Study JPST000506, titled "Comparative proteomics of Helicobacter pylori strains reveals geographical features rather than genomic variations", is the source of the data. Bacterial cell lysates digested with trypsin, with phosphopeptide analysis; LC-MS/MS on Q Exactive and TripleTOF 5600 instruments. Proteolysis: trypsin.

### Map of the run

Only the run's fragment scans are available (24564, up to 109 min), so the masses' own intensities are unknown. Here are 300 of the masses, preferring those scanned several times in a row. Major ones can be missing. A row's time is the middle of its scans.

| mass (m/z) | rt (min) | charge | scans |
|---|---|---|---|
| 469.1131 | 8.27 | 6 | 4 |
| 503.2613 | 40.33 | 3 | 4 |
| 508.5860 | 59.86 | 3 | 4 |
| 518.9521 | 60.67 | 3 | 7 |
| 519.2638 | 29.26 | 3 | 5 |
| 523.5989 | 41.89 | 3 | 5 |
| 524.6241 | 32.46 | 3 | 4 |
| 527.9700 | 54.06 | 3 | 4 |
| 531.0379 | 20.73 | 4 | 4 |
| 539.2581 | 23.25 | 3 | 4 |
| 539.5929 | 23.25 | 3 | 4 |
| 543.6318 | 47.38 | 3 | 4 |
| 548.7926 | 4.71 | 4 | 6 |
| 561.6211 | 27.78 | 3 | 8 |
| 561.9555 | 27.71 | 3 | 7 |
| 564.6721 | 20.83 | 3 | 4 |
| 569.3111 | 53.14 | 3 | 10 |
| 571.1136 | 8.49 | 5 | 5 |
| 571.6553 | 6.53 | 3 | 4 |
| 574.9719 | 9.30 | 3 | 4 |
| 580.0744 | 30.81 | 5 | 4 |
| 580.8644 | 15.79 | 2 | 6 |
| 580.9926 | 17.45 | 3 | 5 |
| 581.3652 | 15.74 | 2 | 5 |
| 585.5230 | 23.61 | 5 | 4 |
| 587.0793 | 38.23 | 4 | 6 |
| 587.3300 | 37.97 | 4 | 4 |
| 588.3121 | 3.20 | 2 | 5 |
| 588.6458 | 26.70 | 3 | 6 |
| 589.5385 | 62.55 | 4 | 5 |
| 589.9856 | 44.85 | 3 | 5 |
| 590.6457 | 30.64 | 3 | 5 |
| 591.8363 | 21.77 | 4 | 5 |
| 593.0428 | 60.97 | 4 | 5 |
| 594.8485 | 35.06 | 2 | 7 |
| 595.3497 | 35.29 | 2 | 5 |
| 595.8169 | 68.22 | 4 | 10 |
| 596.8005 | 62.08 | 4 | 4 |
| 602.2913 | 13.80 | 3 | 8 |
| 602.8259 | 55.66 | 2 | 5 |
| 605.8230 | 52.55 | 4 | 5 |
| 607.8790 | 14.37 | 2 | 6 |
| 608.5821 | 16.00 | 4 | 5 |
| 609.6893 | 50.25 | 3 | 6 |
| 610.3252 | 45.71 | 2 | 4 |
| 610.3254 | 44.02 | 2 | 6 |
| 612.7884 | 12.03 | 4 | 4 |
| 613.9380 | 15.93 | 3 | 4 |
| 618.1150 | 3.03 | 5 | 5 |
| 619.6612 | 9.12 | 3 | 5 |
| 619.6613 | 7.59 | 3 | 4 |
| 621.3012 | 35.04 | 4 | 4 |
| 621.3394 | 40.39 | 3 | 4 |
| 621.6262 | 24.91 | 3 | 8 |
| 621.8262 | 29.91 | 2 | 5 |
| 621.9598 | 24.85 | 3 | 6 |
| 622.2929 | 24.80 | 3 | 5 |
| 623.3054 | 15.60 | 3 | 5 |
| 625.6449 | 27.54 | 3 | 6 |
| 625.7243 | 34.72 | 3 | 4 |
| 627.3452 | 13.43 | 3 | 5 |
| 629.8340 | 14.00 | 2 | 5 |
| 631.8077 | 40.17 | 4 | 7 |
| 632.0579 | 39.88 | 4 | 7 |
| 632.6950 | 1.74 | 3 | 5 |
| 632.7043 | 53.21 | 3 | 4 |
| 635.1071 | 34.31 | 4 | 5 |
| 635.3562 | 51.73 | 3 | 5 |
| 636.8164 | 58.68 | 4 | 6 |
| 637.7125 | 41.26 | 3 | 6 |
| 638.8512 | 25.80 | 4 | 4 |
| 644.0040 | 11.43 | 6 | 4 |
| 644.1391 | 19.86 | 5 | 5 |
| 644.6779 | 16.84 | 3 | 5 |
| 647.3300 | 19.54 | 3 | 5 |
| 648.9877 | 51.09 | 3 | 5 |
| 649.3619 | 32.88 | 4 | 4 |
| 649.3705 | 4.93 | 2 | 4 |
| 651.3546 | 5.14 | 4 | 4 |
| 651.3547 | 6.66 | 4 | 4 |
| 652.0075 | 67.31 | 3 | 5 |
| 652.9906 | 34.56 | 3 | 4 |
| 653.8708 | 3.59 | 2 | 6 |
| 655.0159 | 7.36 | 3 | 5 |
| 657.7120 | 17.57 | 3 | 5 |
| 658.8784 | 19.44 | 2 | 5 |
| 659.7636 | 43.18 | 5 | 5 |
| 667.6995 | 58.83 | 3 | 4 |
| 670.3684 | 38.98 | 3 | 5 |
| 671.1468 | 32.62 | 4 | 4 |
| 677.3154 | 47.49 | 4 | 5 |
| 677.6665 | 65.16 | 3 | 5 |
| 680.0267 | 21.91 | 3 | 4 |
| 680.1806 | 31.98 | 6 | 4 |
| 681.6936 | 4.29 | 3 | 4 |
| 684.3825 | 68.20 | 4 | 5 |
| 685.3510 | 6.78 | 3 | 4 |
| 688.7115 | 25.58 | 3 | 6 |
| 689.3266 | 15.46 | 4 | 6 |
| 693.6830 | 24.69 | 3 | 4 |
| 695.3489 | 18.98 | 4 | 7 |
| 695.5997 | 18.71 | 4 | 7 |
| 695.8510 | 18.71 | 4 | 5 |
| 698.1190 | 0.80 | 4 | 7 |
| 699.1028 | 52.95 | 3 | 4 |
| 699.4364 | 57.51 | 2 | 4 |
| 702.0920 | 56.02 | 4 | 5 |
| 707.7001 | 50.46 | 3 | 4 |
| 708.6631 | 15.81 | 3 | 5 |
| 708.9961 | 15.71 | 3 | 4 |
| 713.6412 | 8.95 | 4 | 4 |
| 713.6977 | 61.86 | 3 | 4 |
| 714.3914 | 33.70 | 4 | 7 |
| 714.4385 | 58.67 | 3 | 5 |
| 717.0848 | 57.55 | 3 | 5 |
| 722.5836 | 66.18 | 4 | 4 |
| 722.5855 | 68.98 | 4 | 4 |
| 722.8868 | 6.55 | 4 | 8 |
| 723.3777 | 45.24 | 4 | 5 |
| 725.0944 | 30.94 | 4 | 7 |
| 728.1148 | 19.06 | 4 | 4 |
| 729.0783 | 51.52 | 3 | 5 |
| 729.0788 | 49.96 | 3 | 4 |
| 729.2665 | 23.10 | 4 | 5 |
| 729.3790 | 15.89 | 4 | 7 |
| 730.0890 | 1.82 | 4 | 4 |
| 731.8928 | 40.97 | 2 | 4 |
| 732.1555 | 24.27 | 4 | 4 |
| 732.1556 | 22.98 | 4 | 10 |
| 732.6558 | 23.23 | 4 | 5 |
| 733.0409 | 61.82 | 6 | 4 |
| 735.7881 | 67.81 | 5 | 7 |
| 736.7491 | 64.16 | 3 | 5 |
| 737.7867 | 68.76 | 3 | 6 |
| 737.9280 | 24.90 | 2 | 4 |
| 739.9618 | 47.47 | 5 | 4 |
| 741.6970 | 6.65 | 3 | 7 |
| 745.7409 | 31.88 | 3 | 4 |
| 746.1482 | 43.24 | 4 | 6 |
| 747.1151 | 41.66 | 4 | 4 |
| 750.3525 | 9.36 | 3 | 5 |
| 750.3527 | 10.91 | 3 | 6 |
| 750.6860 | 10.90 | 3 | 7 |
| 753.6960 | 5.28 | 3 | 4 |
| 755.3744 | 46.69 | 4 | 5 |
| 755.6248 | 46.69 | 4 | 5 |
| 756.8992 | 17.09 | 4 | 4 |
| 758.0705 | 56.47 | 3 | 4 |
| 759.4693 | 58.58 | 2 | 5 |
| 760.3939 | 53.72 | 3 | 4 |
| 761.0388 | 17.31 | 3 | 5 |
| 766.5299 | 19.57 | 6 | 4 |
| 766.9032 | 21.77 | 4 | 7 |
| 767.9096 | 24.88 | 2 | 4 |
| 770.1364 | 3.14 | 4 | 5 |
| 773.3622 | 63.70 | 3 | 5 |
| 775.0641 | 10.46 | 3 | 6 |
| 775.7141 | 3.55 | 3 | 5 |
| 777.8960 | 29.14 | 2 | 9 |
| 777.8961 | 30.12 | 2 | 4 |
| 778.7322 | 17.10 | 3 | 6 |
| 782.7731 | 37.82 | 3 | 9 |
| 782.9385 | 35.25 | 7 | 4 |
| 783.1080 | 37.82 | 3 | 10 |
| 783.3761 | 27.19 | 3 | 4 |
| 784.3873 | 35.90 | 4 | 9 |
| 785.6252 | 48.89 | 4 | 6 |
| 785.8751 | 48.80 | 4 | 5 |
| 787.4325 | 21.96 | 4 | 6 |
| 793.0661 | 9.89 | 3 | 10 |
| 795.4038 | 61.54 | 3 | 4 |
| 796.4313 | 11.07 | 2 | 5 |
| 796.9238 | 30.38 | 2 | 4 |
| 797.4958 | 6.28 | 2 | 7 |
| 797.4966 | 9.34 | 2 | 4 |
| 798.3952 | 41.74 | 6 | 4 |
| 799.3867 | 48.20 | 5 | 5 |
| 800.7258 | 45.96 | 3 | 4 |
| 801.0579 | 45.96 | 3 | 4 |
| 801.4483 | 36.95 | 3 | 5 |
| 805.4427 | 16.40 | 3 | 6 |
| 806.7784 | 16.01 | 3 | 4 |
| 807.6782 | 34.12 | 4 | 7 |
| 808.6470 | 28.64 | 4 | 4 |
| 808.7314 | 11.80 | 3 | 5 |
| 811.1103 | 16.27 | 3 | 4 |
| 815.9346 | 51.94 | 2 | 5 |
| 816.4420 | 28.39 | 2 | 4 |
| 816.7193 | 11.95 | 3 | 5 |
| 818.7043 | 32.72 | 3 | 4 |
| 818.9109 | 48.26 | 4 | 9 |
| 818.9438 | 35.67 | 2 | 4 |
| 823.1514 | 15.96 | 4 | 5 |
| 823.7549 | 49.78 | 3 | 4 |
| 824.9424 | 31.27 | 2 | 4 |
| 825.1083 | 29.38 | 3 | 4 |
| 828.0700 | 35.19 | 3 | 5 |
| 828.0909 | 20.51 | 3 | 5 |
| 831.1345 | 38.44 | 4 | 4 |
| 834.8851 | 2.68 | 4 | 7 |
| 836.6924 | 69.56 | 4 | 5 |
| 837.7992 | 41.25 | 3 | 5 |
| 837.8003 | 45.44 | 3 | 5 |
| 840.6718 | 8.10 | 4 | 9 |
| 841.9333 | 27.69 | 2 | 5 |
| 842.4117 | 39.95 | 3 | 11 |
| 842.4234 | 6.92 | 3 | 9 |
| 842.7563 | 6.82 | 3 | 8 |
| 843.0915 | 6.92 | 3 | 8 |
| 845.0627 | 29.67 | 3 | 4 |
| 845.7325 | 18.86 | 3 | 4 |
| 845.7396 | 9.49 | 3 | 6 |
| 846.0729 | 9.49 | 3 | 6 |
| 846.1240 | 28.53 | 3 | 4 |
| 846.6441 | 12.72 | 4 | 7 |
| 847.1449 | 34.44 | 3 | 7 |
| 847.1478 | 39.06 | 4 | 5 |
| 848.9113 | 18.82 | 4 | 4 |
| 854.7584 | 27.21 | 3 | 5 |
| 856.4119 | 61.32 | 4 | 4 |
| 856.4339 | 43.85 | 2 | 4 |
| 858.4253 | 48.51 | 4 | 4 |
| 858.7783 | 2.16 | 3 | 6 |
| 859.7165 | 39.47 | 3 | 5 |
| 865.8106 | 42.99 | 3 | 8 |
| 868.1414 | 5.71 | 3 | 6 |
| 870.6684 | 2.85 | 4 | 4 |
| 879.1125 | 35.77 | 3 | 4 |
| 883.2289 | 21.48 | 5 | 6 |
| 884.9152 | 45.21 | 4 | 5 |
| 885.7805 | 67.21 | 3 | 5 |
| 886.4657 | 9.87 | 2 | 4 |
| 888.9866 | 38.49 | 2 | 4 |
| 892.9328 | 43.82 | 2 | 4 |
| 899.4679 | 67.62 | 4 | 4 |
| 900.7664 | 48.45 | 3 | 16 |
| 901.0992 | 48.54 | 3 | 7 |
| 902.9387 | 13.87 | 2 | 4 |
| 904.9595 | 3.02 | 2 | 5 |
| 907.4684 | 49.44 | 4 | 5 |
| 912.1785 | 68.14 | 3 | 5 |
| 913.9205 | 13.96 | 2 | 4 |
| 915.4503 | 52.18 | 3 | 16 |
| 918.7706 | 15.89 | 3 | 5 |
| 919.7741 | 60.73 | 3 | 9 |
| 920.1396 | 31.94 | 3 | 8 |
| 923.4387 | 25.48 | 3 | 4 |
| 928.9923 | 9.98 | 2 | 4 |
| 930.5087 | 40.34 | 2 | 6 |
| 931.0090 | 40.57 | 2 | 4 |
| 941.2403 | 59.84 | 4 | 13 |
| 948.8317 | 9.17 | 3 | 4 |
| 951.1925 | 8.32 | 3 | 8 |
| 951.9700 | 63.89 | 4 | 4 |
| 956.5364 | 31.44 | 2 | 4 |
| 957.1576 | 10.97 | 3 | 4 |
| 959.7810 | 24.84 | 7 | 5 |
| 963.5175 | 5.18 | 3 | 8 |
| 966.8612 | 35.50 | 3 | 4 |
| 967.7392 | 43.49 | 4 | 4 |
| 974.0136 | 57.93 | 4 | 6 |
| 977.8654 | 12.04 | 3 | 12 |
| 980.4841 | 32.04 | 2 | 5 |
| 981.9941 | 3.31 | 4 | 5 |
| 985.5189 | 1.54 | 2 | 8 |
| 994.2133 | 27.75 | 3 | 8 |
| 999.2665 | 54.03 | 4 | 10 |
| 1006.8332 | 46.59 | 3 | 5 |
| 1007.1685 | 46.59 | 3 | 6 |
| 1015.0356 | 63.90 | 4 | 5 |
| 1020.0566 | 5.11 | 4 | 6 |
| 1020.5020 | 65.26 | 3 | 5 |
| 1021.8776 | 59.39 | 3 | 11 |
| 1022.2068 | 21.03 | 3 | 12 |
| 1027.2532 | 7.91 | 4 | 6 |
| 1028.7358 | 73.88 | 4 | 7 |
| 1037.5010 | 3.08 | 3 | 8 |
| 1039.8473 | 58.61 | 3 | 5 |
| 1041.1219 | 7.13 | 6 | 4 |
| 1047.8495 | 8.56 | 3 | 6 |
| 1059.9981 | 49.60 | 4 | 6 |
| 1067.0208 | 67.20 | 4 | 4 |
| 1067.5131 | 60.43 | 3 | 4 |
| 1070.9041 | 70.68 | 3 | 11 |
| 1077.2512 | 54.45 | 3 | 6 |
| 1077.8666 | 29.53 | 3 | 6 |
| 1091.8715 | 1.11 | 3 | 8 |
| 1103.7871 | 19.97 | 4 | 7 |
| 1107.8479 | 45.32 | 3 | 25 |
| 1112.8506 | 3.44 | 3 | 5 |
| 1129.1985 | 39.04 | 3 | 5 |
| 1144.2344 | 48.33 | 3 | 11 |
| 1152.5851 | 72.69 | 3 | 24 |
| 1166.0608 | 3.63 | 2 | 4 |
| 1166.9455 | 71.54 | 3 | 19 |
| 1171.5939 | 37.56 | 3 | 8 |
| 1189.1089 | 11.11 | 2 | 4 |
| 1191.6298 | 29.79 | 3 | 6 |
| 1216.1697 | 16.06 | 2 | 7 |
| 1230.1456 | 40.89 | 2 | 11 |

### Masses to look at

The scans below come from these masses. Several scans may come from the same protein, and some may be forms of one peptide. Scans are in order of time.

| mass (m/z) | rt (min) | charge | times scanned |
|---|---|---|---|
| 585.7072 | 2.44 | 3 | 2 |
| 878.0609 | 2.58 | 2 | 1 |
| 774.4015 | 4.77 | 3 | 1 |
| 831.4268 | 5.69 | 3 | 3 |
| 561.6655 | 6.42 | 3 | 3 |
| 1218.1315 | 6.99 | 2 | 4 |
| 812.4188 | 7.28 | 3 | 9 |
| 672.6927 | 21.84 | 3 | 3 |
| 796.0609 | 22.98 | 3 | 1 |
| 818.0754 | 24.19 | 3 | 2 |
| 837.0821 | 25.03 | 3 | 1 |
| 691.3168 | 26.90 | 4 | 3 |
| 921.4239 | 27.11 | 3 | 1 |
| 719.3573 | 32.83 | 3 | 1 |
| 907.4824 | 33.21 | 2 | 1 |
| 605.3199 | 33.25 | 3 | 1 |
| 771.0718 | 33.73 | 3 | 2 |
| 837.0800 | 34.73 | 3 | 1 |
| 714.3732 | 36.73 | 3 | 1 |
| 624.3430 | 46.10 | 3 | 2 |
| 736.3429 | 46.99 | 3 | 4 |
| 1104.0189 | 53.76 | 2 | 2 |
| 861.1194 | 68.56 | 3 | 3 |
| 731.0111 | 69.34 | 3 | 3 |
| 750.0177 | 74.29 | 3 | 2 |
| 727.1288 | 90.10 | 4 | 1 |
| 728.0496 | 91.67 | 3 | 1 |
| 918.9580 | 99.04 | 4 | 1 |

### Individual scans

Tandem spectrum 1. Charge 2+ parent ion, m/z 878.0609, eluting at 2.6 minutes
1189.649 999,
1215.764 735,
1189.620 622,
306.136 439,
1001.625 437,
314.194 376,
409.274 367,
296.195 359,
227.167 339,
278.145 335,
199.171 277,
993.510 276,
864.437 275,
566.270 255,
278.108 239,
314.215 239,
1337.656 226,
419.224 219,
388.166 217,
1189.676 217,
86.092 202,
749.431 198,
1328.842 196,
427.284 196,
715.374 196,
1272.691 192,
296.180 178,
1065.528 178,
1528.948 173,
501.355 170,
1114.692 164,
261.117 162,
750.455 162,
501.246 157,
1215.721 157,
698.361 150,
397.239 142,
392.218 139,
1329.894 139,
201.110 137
Peak labels: 1001.63 = y8; 1114.69 = y9; 1215.76 = y10; 1328.84 = y11; 1528.95 = y13; 427.28 = b4; 296.20 = b3-18; 409.27 = b4-18; 388.17 = LNC(cam) internal; 501.25 = LNC(cam)I internal
Proposed peptide: LLSLITLNC(cam)IILLKK - 0.90
Source protein: Lactate utilization protein C (F7218_07610, A0A7K1P293)

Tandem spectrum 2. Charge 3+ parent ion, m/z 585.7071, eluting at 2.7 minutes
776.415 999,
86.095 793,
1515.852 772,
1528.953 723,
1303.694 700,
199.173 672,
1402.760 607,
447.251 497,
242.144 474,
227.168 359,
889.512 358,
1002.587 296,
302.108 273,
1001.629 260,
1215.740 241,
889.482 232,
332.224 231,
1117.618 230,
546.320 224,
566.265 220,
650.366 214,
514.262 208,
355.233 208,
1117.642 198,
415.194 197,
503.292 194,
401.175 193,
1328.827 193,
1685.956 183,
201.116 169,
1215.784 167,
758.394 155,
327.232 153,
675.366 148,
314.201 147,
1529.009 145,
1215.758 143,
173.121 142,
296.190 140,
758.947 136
The same neutral mass as scan 1, at another charge and at about the same time. Shared peaks include scan 1's y8, y10, y11 and y13.
Peak labels: 1001.63 = y8; 1215.76 = y10; 1328.83 = y11; 1528.95 = y13; 86.10 = Imm-L/I
Proposed peptide: LLSLITLNC(cam)IILLKK - 0.90
Source protein: Lactate utilization protein C (F7218_07610, A0A7K1P293)

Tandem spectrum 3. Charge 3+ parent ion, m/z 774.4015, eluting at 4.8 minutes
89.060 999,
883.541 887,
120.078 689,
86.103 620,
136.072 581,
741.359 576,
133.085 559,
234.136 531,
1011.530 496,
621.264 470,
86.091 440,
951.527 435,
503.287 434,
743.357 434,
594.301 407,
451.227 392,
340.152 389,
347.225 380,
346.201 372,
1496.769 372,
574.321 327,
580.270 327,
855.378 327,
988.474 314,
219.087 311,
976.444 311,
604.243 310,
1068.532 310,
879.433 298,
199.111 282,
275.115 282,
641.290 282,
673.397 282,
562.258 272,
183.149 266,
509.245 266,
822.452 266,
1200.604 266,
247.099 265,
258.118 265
Peak labels: 347.23 = y3; 951.53 = y8; 1011.53 = y17(2+); 741.36 = b13-18(2+)
Proposed peptide: VSLSIEQYEAIHEAYQILSK - 0.35
Source protein: HopQ (hopQ, Q3KRW5), if the peptide is right

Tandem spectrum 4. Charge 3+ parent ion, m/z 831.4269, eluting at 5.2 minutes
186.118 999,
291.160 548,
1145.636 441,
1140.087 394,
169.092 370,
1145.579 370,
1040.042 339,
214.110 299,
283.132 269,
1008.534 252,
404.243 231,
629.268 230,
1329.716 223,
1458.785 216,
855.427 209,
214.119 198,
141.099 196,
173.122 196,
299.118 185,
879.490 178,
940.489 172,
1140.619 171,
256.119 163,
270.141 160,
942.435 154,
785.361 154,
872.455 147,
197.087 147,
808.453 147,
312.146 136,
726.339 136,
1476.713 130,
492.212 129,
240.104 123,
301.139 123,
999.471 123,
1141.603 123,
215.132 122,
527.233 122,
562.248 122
Peak labels: no assignments
Proposed peptide: none found

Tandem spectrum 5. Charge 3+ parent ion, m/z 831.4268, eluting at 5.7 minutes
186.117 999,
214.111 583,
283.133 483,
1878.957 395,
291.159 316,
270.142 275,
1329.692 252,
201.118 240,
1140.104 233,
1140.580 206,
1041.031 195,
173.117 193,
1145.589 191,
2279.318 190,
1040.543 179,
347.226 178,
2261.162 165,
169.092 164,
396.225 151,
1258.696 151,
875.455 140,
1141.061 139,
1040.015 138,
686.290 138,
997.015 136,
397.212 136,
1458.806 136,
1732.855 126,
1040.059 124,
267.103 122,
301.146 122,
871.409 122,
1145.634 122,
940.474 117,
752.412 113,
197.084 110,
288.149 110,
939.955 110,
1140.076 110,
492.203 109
Peak labels: 347.23 = y3; 1458.81 = y12; 875.46 = y14(2+); 1878.96 = y15; 1040.06 = y17(2+); 1140.10 = y19(2+); 301.15 = b3; 2261.16 = y19-18; 396.23 = b4-18; 397.21 = b4-17
Proposed peptide: NVSLSIEQYEKIHEAYQILSK - 0.90
Source protein: a variant or close relative of HopQ (hopQ, Q3KRW5)

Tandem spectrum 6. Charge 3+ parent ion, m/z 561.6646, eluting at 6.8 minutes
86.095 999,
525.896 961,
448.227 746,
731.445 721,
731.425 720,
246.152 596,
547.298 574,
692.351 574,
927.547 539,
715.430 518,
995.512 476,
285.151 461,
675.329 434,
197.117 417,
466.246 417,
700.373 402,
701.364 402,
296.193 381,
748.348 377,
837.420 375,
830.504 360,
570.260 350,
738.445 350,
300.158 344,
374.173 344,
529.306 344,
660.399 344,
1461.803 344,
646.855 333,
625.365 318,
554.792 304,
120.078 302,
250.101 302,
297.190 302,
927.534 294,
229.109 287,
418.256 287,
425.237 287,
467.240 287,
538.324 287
Peak labels: 547.30 = y5; 660.40 = y6; 731.43 = y7; 830.50 = y8; 927.55 = y9; 529.31 = y5-18; 296.19 = b3-18; 425.24 = b4-18; 538.32 = b5-18; 738.45 = b7-18; 86.10 = Imm-L/I
Proposed peptide: ITVELISPVALELGTK - 0.90
Source protein: Elongation factor Tu (tuf, P56003)

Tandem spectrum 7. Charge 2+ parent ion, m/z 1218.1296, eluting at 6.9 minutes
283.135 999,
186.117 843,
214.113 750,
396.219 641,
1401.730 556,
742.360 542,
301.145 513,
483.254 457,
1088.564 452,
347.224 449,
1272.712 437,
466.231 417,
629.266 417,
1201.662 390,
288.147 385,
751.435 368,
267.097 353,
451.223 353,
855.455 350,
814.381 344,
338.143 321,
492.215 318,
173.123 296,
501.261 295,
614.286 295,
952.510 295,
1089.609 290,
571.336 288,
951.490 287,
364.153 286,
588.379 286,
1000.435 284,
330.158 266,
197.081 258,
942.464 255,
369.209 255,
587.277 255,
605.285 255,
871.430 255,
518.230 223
Peak labels: 347.22 = y3; 588.38 = y5; 751.44 = y6; 1088.56 = y9; 1201.66 = y10; 1272.71 = y11; 1401.73 = y12; 301.15 = b3; 501.26 = b5; 571.34 = y5-17; 283.14 = b3-18; 396.22 = b4-18; 483.25 = b5-18; 338.14 = HEA internal
Proposed peptide: NVSLSIEQYEAIHEAYQILSK - 0.90
Source protein: HopQ (hopQ, Q3KRW5)

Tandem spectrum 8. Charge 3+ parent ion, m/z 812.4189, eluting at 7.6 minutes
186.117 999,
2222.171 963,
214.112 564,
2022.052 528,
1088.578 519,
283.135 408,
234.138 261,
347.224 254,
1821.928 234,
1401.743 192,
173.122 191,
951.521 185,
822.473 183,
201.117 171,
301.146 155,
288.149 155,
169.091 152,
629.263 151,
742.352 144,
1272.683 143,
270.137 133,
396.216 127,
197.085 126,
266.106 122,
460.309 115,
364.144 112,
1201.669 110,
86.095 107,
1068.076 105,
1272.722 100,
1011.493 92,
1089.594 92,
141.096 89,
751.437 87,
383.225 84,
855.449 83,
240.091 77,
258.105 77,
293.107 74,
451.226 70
Same neutral mass as scan 7, at another charge. The peaks in common include scan 7's b3, y3, y6, y9, y10 and y12.
Peak labels: 347.22 = y3; 460.31 = y4; 751.44 = y6; 822.47 = y7; 951.52 = y8; 1088.58 = y9; 1201.67 = y10; 1272.68 = y11; 1401.74 = y12; 1821.93 = y15; 2022.05 = y17; 1011.49 = y17(2+); 1068.08 = y18(2+); 2222.17 = y19; 301.15 = b3; 283.14 = b3-18; 86.10 = Imm-L/I
Proposed peptide: NVSLSIEQYEAIHEAYQILSK - 0.99
Source protein: HopQ (hopQ, Q3KRW5)

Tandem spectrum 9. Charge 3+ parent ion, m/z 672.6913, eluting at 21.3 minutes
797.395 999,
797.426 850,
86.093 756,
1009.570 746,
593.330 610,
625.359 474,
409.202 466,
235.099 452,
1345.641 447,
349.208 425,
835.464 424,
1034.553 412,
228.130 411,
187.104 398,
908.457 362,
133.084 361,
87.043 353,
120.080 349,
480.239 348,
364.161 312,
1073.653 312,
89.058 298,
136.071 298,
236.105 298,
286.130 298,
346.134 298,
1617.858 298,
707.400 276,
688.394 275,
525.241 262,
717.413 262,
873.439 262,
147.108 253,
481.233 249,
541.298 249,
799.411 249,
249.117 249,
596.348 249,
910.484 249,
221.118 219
Peak labels: 349.21 = y3; 625.36 = y5; 797.40 = y7; 910.48 = y8; 1009.57 = y9; 908.46 = b8; 86.09 = Imm-L/I; 120.08 = Imm-F
Proposed peptide: LFEYGINAVVLGDYLTTK - 0.90
Source protein: Biotin synthase (bioB, O25956)

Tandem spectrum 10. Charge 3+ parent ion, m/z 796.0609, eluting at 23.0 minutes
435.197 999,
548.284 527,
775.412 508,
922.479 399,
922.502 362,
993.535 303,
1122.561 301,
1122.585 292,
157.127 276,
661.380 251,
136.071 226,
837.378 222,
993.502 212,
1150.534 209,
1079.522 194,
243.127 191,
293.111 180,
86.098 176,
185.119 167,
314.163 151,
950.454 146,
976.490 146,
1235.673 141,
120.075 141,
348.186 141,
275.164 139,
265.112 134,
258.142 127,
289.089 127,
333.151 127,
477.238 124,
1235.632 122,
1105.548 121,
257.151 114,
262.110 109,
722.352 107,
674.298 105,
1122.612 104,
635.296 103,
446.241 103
Peak labels: 435.20 = y3; 548.28 = y4; 661.38 = y5; 348.19 = b3; 477.24 = b4; 258.14 = y2-17; 86.10 = Imm-L/I
Proposed peptide: AIYESVSDLEALEAFSLLC(cam)QK - 0.85
Source protein: a variant or close relative of Tryptophan synthase beta chain (trpB, P56142)

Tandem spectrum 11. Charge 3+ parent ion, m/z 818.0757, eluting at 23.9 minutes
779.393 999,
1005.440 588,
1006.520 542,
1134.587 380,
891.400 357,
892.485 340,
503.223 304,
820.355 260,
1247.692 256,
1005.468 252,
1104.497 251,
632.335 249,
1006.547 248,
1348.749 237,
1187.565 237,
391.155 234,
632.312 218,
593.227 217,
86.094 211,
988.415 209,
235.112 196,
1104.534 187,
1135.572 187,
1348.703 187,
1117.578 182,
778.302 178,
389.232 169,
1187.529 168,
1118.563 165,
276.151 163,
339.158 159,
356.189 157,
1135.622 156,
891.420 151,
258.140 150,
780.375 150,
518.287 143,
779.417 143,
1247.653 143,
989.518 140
Peak labels: 276.15 = y2; 389.23 = y3; 518.29 = y4; 632.34 = y5; 779.39 = y6; 892.49 = y7; 1006.52 = y8; 1134.59 = y9; 1247.65 = y10; 1348.70 = y11; 778.30 = b7; 891.40 = b8; 1005.44 = b9; 503.22 = b9(2+); 1104.50 = b10; 988.42 = b9-17; 1187.53 = b11-18; 593.23 = PHNED internal; 86.09 = Imm-L/I
Proposed peptide: NAPHNEDLNVTLQNIFNEIEK - 0.99
Source protein: a variant or close relative of site-specific DNA-methyltransferase (adenine-specific) (C2842_04335, A0AAC8N3D4)

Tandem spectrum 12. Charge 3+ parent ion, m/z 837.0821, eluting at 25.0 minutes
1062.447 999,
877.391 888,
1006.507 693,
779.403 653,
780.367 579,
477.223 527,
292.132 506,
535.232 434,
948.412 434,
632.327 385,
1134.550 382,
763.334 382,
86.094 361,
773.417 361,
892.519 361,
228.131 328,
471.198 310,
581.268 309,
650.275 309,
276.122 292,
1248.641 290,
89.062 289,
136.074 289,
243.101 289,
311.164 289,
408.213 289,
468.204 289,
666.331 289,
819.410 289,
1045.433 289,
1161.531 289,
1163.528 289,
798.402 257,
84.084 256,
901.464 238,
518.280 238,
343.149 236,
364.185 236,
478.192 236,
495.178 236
Peak labels: 518.28 = y4; 632.33 = y5; 779.40 = y6; 1006.51 = y8; 477.22 = b4; 948.41 = b8; 1062.45 = b9; 1161.53 = b10; 581.27 = b10(2+); 1045.43 = b9-17; 86.09 = Imm-L/I
Proposed peptide: (cam)-NAPHNEDLNVTLQNIFNEIEK - 0.20 or NAPH(cam)NEDLNVTLQNIFNEIEK - 0.15
Positional isomers that this scan does not fully resolve.
Source protein: a variant or close relative of site-specific DNA-methyltransferase (adenine-specific) (C2842_04335, A0AAC8N3D4), if the peptide is right

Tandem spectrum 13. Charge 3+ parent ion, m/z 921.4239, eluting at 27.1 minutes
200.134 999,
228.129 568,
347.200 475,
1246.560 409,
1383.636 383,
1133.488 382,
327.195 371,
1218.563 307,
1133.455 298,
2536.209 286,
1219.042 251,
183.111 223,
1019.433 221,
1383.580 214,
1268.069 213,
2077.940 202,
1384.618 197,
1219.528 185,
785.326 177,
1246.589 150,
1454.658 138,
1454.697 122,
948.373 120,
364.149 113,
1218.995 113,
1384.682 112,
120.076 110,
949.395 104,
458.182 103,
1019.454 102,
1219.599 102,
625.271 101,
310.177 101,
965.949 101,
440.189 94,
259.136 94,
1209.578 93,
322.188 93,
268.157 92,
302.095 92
Peak labels: 1454.66 = y12; 965.95 = y16(2+); 2077.94 = y17; 1268.07 = y22(2+); 228.13 = b2; 327.20 = b3; 310.18 = b3-17
Proposed peptide: NLVGGEDFFTDLVHLNAYC(cam)YDATK - 0.60
Source protein: a variant or close relative of Glycolate oxidase subunit (GlcD) (HP_0509, O25250), if the peptide is right

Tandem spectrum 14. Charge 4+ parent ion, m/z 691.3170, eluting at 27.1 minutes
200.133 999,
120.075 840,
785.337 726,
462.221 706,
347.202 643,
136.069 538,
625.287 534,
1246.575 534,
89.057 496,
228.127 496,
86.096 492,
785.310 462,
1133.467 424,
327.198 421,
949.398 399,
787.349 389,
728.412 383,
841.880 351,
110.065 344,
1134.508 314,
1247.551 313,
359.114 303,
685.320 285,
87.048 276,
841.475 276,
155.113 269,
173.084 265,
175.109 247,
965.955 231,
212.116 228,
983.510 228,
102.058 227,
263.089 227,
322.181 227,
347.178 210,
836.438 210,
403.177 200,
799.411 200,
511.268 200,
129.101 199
Peak labels: 841.88 = y14(2+); 965.96 = y16(2+); 327.20 = b3; 685.32 = b7; 129.10 = y1-18; 86.10 = Imm-L/I
Proposed peptide: NLVGGEDFFTDLVHLNAYC(cam)YDATK - 0.60
Source protein: a variant or close relative of Glycolate oxidase subunit (GlcD) (HP_0509, O25250), if the peptide is right

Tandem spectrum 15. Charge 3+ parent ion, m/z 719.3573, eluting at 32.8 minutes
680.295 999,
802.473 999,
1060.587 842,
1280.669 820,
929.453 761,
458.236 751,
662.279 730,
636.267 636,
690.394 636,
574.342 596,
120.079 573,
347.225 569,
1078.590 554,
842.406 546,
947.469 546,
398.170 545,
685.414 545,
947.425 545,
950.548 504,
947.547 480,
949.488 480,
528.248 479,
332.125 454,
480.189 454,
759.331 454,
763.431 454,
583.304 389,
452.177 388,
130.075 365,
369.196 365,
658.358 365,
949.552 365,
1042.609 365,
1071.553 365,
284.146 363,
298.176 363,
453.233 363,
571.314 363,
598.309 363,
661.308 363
Peak labels: 347.23 = y3; 802.47 = y7; 949.55 = y8; 1078.59 = y9; 1280.67 = y11; 480.19 = b5; 680.30 = b7; 947.47 = b10; 1060.59 = y9-18; 662.28 = b7-18; 759.33 = b8-18; 929.45 = b10-18; 120.08 = Imm-F
Proposed peptide: TM(ox)SSGVTPVAMEFLDNLSIK - 0.90
Source protein: Glycolate oxidase subunit (GlcD) (HP_0509, O25250)

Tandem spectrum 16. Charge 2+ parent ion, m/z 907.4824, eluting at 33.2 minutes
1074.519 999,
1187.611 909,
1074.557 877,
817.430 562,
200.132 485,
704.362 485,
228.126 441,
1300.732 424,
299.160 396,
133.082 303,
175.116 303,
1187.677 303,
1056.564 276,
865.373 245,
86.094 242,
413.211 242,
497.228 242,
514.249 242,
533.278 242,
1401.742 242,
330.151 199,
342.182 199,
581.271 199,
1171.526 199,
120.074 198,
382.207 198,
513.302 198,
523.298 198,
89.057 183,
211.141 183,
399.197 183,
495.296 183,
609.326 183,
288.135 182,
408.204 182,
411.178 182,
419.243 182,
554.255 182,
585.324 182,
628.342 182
Peak labels: 175.12 = y1; 419.24 = y3; 533.28 = y4; 817.43 = y7; 1074.52 = y9; 1187.61 = y10; 1401.74 = y12; 413.21 = b4; 514.25 = b5; 497.23 = b5-17; 609.33 = b6-18; 399.20 = LGNN internal; 86.09 = Imm-L/I
Proposed peptide: NLANTLIQELGNNPFR - 0.90
Source protein: a variant or close relative of HopQ (hopQ, Q3KRW5)

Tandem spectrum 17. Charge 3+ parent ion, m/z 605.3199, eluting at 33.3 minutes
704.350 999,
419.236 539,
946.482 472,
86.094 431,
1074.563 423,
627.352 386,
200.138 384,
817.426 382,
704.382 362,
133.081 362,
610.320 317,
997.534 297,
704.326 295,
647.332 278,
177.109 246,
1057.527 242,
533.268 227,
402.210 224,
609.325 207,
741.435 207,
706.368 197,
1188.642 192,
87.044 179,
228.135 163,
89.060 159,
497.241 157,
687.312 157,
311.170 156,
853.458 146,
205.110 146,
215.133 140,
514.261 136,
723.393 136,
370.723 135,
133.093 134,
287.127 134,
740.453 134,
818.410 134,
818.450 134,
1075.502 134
The same neutral mass as scan 16, at another charge and at about the same time. Shared peaks include that scan's b5, y3 and y7.
Peak labels: 419.24 = y3; 647.33 = y5; 704.35 = y6; 817.43 = y7; 946.48 = y8; 228.14 = b2; 514.26 = b5; 627.35 = b6; 997.53 = b9; 402.21 = y3-17; 687.31 = y6-17; 1057.53 = y9-17; 497.24 = b5-17; 609.33 = b6-18; 610.32 = b6-17; 723.39 = b7-17; 200.14 = a2; 86.09 = Imm-L/I
Proposed peptide: NLANTLIQELGNNPFR - 0.99
Source protein: a variant or close relative of HopQ (hopQ, Q3KRW5)

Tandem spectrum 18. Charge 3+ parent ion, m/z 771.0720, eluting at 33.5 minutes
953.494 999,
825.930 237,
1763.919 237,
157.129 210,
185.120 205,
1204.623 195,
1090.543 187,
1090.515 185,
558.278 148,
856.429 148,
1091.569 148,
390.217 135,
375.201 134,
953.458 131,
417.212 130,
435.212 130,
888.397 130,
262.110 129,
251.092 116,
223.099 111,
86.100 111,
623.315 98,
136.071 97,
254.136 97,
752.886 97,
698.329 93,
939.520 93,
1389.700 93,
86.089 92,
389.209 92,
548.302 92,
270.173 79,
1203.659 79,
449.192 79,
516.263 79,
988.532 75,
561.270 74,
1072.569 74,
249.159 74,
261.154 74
Peak labels: 856.43 = y7; 953.49 = y8; 1090.54 = y9; 1389.70 = y11; 1763.92 = y14; 548.30 = b5; 417.21 = b4-18; 1091.57 = b9-17; 1203.66 = b10-18; 1204.62 = b10-17; 375.20 = LFN internal
Proposed peptide: ALSYLLFNWIHPAYGYNIR - 0.90
Source protein: Protein jag (F7218_03205, A0A7K1P0A6)

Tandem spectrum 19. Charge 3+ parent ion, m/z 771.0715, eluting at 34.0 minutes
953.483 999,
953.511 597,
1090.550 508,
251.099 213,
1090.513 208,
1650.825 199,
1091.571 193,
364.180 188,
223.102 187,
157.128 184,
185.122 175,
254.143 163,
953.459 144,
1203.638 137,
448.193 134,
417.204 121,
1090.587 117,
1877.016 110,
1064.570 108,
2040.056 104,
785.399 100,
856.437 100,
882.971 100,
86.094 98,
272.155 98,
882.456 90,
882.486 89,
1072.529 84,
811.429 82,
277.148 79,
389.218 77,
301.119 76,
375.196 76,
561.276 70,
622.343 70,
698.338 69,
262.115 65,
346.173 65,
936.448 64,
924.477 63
The same precursor as scan 18 and at about the same time. The peaks in common include that scan's y7, y8 and y9.
Peak labels: 622.34 = y5; 785.40 = y6; 856.44 = y7; 953.48 = y8; 1090.55 = y9; 1203.64 = y10; 1650.83 = y13; 882.46 = y14(2+); 1877.02 = y15; 2040.06 = y16; 936.45 = y8-17; 1090.59 = b9-18; 1091.57 = b9-17
Proposed peptide: ALSYLLFNWIHPAYGYNIR - 0.99
Source protein: Protein jag (F7218_03205, A0A7K1P0A6)

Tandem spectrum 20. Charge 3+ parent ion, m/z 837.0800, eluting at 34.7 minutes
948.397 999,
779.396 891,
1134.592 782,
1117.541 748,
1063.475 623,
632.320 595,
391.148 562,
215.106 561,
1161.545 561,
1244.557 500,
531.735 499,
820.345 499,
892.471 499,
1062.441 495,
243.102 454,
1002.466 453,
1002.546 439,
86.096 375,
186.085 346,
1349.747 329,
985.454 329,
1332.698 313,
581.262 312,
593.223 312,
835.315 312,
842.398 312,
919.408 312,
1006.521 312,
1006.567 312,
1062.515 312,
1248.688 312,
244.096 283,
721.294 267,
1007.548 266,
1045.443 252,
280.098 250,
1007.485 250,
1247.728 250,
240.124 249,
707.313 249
Peak labels: 632.32 = y5; 779.40 = y6; 892.47 = y7; 1006.52 = y8; 1134.59 = y9; 186.09 = b2; 1062.44 = b9; 531.74 = b9(2+); 1161.55 = b10; 581.26 = b10(2+); 1117.54 = b19(2+); 1045.44 = b9-17; 1244.56 = b11-18; 86.10 = Imm-L/I
Proposed peptide: NAPH(cam)NEDLNVTLQNIFNEIEK - 0.25 or NAPHNE(cam)DLNVTLQNIFNEIEK - 0.05 or NAPHNED(cam)LNVTLQNIFNEIEK - 0.05
Positional isomers that this scan does not fully resolve.
Source protein: a variant or close relative of site-specific DNA-methyltransferase (adenine-specific) (C2842_04335, A0AAC8N3D4), if the peptide is right

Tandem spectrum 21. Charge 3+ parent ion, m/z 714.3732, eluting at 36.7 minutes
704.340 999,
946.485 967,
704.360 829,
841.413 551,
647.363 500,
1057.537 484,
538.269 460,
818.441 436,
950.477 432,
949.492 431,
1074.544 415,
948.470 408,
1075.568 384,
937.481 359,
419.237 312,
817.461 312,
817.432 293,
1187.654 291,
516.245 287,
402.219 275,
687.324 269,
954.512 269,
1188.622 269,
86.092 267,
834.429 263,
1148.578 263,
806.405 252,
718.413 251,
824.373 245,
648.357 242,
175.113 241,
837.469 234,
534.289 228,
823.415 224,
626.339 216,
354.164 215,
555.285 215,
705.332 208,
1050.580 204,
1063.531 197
Compared with scan 16, the neutral mass is about 327.15 Da heavier. The peaks in common include scan 16's y3 and y7. Moved by the same mass: scan 16's b5 to 841.41 (b8 here).
Peak labels: 419.24 = y3; 704.34 = y6; 817.43 = y7; 946.49 = y8; 1074.54 = y9; 555.29 = b5; 841.41 = b8; 954.51 = b9; 402.22 = y3-17; 687.32 = y6-17; 538.27 = b5-17; 823.42 = b8-18; 824.37 = b8-17; 937.48 = b9-17
Proposed peptide: QAQNLANTLIQELGNNPFR - 0.90
Source protein: a variant or close relative of HopQ (hopQ, Q3KRW5)

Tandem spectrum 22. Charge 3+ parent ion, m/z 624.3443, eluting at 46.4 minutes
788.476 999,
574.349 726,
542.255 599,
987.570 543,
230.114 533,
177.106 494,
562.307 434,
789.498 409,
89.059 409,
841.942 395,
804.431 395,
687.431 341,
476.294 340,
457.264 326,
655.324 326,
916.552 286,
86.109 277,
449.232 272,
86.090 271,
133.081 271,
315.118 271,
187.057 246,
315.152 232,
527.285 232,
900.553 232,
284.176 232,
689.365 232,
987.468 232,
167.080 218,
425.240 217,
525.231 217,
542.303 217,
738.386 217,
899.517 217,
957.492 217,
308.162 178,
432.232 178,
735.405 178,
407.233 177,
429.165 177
Peak labels: 574.35 = y5; 687.43 = y6; 788.48 = y7; 987.57 = y9; 429.17 = b4; 542.26 = b5; 899.52 = y8-17
Proposed peptide: DAQNLLTQAQTIVNTLK - 0.90
Source protein: HopQ (hopQ, Q3KRW5)

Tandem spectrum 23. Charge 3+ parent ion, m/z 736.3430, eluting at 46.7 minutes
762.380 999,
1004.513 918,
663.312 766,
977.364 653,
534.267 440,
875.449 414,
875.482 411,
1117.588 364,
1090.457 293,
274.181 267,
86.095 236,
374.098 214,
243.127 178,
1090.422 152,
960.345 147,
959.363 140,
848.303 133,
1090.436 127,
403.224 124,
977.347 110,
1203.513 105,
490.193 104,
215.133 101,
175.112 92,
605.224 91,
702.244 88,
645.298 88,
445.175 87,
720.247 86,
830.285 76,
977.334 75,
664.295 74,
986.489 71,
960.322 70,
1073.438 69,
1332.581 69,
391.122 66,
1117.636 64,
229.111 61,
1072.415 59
Peak labels: 274.18 = y2; 403.22 = y3; 534.27 = y4; 663.31 = y5; 762.38 = y6; 875.45 = y7; 1004.51 = y8; 1117.59 = y9; 391.12 = b3; 490.19 = b4; 605.22 = b5; 720.25 = b6; 848.30 = b7; 977.35 = b8; 1090.44 = b9; 1203.51 = b10; 1332.58 = b11; 645.30 = y5-18; 986.49 = y8-18; 374.10 = b3-17; 702.24 = b6-18; 830.29 = b7-18; 960.32 = b8-17; 1072.42 = b9-18; 86.10 = Imm-L/I
Proposed peptide: QDM(ox)VDDQELLELVEMEVR - 0.99
Source protein: Elongation factor Tu (tuf, P56003)

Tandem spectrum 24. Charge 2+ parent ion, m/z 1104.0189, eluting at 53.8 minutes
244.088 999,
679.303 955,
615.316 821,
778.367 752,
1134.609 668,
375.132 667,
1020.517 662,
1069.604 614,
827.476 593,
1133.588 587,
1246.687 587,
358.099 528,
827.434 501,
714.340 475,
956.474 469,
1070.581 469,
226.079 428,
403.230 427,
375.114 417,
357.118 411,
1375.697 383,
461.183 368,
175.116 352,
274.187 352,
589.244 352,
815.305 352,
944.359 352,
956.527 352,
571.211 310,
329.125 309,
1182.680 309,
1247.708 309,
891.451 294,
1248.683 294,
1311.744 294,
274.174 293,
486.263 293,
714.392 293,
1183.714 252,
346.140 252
Peak labels: 175.12 = y1; 274.19 = y2; 403.23 = y3; 679.30 = y5; 778.37 = y6; 891.45 = y7; 1020.52 = y8; 1133.59 = y9; 1246.69 = y10; 1375.70 = y11; 375.13 = b3; 486.26 = y4-64; 615.32 = y10-17(2+); 226.08 = b2-18; 357.12 = b3-18; 571.21 = b5-18; 346.14 = DMV internal
Proposed peptide: QDMVDDQELLELVEM(ox)EVR - 0.99
Source protein: Elongation factor Tu (tuf, P56003)

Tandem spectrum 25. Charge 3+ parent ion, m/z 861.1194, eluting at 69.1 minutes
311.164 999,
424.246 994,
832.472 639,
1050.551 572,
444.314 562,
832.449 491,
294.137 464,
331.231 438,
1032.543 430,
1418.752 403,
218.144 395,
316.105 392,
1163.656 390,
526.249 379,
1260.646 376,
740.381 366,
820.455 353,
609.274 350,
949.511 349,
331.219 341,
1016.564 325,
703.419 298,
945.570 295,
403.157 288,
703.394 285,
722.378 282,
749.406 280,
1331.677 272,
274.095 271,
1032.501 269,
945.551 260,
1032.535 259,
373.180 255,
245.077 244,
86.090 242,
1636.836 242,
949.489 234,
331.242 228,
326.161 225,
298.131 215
Peak labels: 218.14 = y2; 331.23 = y3; 444.31 = y4; 703.42 = y6; 832.45 = y7; 945.55 = y8; 1016.56 = y9; 1260.65 = y11; 1331.68 = y12; 311.16 = b3; 424.25 = b4; 749.41 = b7; 820.46 = b8; 949.49 = b9; 1050.55 = b10; 1636.84 = b16; 294.14 = b3-17; 1032.54 = b10-18; 526.25 = PIDAE internal
Proposed peptide: NPVLPIDAETLSADEALEC(cam)VLLAK - 0.99
Source protein: Biotin synthase (bioB, O25956)

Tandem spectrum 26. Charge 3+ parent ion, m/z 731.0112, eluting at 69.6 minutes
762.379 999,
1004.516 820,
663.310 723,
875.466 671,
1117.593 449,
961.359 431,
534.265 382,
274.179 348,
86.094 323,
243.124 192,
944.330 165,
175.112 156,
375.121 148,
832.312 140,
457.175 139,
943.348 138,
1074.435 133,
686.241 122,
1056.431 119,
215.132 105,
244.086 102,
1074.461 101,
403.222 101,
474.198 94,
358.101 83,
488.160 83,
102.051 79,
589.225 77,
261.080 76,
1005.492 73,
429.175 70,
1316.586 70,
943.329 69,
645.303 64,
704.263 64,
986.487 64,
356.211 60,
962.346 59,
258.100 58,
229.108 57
Compared with scan 23, the neutral mass is about 16.00 Da lighter. Recurring here: scan 23's y3, y4, y5, y6, y7, y8 and y9. Shifted by that mass: that scan's b4 to 474.20, b5 to 589.23, b6 to 704.26, b7 to 832.31, b8 to 961.36.
Peak labels: 403.22 = y3; 534.27 = y4; 663.31 = y5; 762.38 = y6; 875.47 = y7; 1004.52 = y8; 1117.59 = y9; 474.20 = b4; 589.23 = b5; 704.26 = b6; 832.31 = b7; 961.36 = b8; 1074.44 = b9; 1316.59 = b11; 645.30 = y5-18; 986.49 = y8-18; 358.10 = b3-17; 457.18 = b4-17; 686.24 = b6-18; 943.35 = b8-18; 944.33 = b8-17; 1056.43 = b9-18; 488.16 = DDQE internal; 86.09 = Imm-L/I
Proposed peptide: QDMVDDQELLELVEMEVR - 0.99
Source protein: Elongation factor Tu (tuf, P56003)

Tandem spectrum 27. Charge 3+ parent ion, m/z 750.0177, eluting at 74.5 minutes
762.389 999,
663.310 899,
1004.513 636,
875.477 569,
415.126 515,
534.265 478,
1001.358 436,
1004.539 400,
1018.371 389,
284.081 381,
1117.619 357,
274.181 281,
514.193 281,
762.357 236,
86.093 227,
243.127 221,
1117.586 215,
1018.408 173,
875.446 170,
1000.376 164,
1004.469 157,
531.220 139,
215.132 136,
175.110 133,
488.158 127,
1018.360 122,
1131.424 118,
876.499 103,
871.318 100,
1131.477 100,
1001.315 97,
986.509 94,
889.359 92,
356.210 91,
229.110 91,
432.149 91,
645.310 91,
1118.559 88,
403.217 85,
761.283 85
Peak labels: 534.27 = y4; 663.31 = y5; 762.39 = y6; 875.48 = y7; 1004.51 = y8; 1117.59 = y9; 432.15 = b3; 531.22 = b4; 761.28 = b6; 1018.37 = b8; 1131.48 = b9; 645.31 = y5-18; 986.51 = y8-18; 415.13 = b3-17; 514.19 = b4-17; 871.32 = b7-18; 1000.38 = b8-18; 1001.36 = b8-17; 488.16 = DDQE internal; 86.09 = Imm-L/I
Proposed peptide: QD(cam)MVDDQELLELVEMEVR - 0.25 or QDM(cam)VDDQELLELVEMEVR - 0.25 or (cam)-QDMVDDQELLELVEMEVR - 0.25
Positional isomers that this scan does not fully resolve.
Source protein: Elongation factor Tu (tuf, P56003), if the peptide is right

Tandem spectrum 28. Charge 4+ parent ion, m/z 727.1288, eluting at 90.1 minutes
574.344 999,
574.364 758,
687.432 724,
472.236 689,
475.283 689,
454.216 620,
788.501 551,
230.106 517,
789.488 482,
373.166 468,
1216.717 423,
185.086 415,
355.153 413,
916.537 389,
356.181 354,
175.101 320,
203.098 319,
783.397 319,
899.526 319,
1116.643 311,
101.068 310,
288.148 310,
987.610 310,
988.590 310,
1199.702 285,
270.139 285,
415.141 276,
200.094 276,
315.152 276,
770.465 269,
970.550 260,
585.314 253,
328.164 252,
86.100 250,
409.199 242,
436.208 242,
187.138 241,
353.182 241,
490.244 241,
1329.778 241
Peak labels: 475.28 = y4; 574.36 = y5; 687.43 = y6; 788.50 = y7; 916.54 = y8; 1329.78 = y12; 203.10 = b2; 490.24 = b5; 770.47 = y7-18; 899.53 = y8-17; 970.55 = y9-17; 373.17 = b4-18; 472.24 = b5-18; 585.31 = b6-18
Proposed peptide: TTTSVIDTTNDAQNLLTQAQTIVNTLK selected as M+1 - 0.50 or TTTSVIDTTN(deam)GAHNLLNYAQTIVNTLK selected as M+1 - 0.25 or TTTSVIDTTNGAHN(deam)LLNYAQTIVNTLK selected as M+1 - 0.05
Source protein: HopQ (hopQ, Q3KRW5), if the peptide is right

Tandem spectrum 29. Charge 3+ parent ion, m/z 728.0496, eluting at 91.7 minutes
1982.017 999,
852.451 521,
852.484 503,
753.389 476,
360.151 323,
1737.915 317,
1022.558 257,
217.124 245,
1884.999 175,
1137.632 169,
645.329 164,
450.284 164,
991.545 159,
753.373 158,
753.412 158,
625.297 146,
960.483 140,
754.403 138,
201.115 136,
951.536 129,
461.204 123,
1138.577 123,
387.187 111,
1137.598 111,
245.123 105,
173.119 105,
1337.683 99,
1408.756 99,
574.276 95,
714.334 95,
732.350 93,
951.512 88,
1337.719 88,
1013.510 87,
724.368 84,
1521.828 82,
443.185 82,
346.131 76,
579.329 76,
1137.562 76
Peak labels: 450.28 = y3; 579.33 = y4; 753.39 = y6; 852.45 = y7; 951.54 = y8; 1022.56 = y9; 1137.60 = y10; 1337.72 = y12; 1408.76 = y13; 1521.83 = y14; 1737.92 = y16; 1885.00 = y17; 1982.02 = y18; 387.19 = ASID internal; 461.20 = TPFD internal; 645.33 = PFDTLA internal
Proposed peptide: VTPFDTLASIDAVVSSEFRK - 0.99
Source protein: Lipoprotein (C2R72_00510, A0A2T6VYE5)

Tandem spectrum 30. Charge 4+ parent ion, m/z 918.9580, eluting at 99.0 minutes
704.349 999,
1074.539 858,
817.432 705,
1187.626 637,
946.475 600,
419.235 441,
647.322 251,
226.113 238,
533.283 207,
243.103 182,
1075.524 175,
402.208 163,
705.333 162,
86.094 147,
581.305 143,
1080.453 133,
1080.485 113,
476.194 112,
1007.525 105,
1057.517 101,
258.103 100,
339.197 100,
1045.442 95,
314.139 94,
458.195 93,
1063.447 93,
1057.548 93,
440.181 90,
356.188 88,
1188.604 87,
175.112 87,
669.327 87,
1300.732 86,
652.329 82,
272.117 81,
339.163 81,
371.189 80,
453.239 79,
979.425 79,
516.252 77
Compared with scan 21, the neutral mass is about 1531.71 Da heavier. Recurring here: that scan's y3, y6, y7, y8 and y9.
Peak labels: 419.24 = y3; 533.28 = y4; 647.32 = y5; 704.35 = y6; 817.43 = y7; 946.48 = y8; 1074.54 = y9; 1187.63 = y10; 476.19 = b5; 979.43 = b9; 1080.45 = b10; 402.21 = y3-17; 516.25 = y4-17; 1057.52 = y9-17; 458.20 = b5-18; 1063.45 = b10-17; 581.31 = PQINQ internal; 86.09 = Imm-L/I
Proposed peptide: TSTADFNNQTPQINQAQNLANTLIQELGNNPFR - 0.90
Source protein: a variant or close relative of HopQ (hopQ, Q3KRW5)

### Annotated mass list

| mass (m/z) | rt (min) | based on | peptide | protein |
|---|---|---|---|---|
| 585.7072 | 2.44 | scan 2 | LLSLITLNC(cam)IILLKK | Lactate utilization protein C (A0A7K1P293) |
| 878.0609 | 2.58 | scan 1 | LLSLITLNC(cam)IILLKK | Lactate utilization protein C (A0A7K1P293) |
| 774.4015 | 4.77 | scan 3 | VSLSIEQYEAIHEAYQILSK (only a guess) | hopQ, if the peptide is right |
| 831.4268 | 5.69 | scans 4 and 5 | NVSLSIEQYEKIHEAYQILSK | a variant or close relative of hopQ |
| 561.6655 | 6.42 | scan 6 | ITVELISPVALELGTK | tuf |
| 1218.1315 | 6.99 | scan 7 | NVSLSIEQYEAIHEAYQILSK | hopQ |
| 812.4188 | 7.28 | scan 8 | NVSLSIEQYEAIHEAYQILSK | hopQ |
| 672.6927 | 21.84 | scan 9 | LFEYGINAVVLGDYLTTK | bioB |
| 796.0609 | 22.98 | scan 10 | AIYESVSDLEALEAFSLLC(cam)QK | a variant or close relative of trpB |
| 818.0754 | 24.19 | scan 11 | NAPHNEDLNVTLQNIFNEIEK | a variant or close relative of site-specific DNA-methyltransferase (adenine-specific) (A0AAC8N3D4) |
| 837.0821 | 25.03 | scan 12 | (cam)-NAPHNEDLNVTLQNIFNEIEK (only a guess) | a variant or close relative of site-specific DNA-methyltransferase (adenine-specific) (A0AAC8N3D4), if the peptide is right |
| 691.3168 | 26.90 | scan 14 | NLVGGEDFFTDLVHLNAYC(cam)YDATK (uncertain) | a variant or close relative of Glycolate oxidase subunit (GlcD) (O25250), if the peptide is right |
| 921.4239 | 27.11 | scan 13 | NLVGGEDFFTDLVHLNAYC(cam)YDATK (uncertain) | a variant or close relative of Glycolate oxidase subunit (GlcD) (O25250), if the peptide is right |
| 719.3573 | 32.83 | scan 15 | TM(ox)SSGVTPVAMEFLDNLSIK | Glycolate oxidase subunit (GlcD) (O25250) |
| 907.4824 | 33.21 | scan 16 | NLANTLIQELGNNPFR | a variant or close relative of hopQ |
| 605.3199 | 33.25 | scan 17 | NLANTLIQELGNNPFR | a variant or close relative of hopQ |
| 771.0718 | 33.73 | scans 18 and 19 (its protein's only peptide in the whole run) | ALSYLLFNWIHPAYGYNIR | Protein jag (A0A7K1P0A6) (rests on one peptide) |
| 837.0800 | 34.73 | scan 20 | NAPH(cam)NEDLNVTLQNIFNEIEK (only a guess) | a variant or close relative of site-specific DNA-methyltransferase (adenine-specific) (A0AAC8N3D4), if the peptide is right |
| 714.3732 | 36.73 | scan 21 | QAQNLANTLIQELGNNPFR | a variant or close relative of hopQ |
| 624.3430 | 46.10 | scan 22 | DAQNLLTQAQTIVNTLK | hopQ |
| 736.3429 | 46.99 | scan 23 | QDM(ox)VDDQELLELVEMEVR | tuf |
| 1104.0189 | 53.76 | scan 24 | QDMVDDQELLELVEM(ox)EVR | tuf |
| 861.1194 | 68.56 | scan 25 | NPVLPIDAETLSADEALEC(cam)VLLAK | bioB |
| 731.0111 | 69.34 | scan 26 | QDMVDDQELLELVEMEVR | tuf |
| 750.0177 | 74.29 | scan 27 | QD(cam)MVDDQELLELVEMEVR (only a guess) | tuf, if the peptide is right |
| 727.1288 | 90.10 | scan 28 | TTTSVIDTTNDAQNLLTQAQTIVNTLK selected as M+1 (uncertain) | hopQ, if the peptide is right |
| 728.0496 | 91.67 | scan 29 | VTPFDTLASIDAVVSSEFRK | Lipoprotein (A0A2T6VYE5) |
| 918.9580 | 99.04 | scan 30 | TSTADFNNQTPQINQAQNLANTLIQELGNNPFR | a variant or close relative of hopQ |

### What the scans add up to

- Scans 5, 7, 8, 16, 17, 21, 22 and 30: 6 peptides of HopQ (hopQ, Q3KRW5) or of its close relatives. Scans 3 and 28 may belong here too.
- Scans 6, 23, 24 and 26: 2 peptides of Elongation factor Tu (tuf, P56003). These scans cover residues 138-155 and 364-379 of its 399 residues. Scan 27 may belong here too.
- Scans 9 and 25: 2 peptides of Biotin synthase (bioB, O25956). These scans cover residues 191-214 and 242-259 of its 282 residues.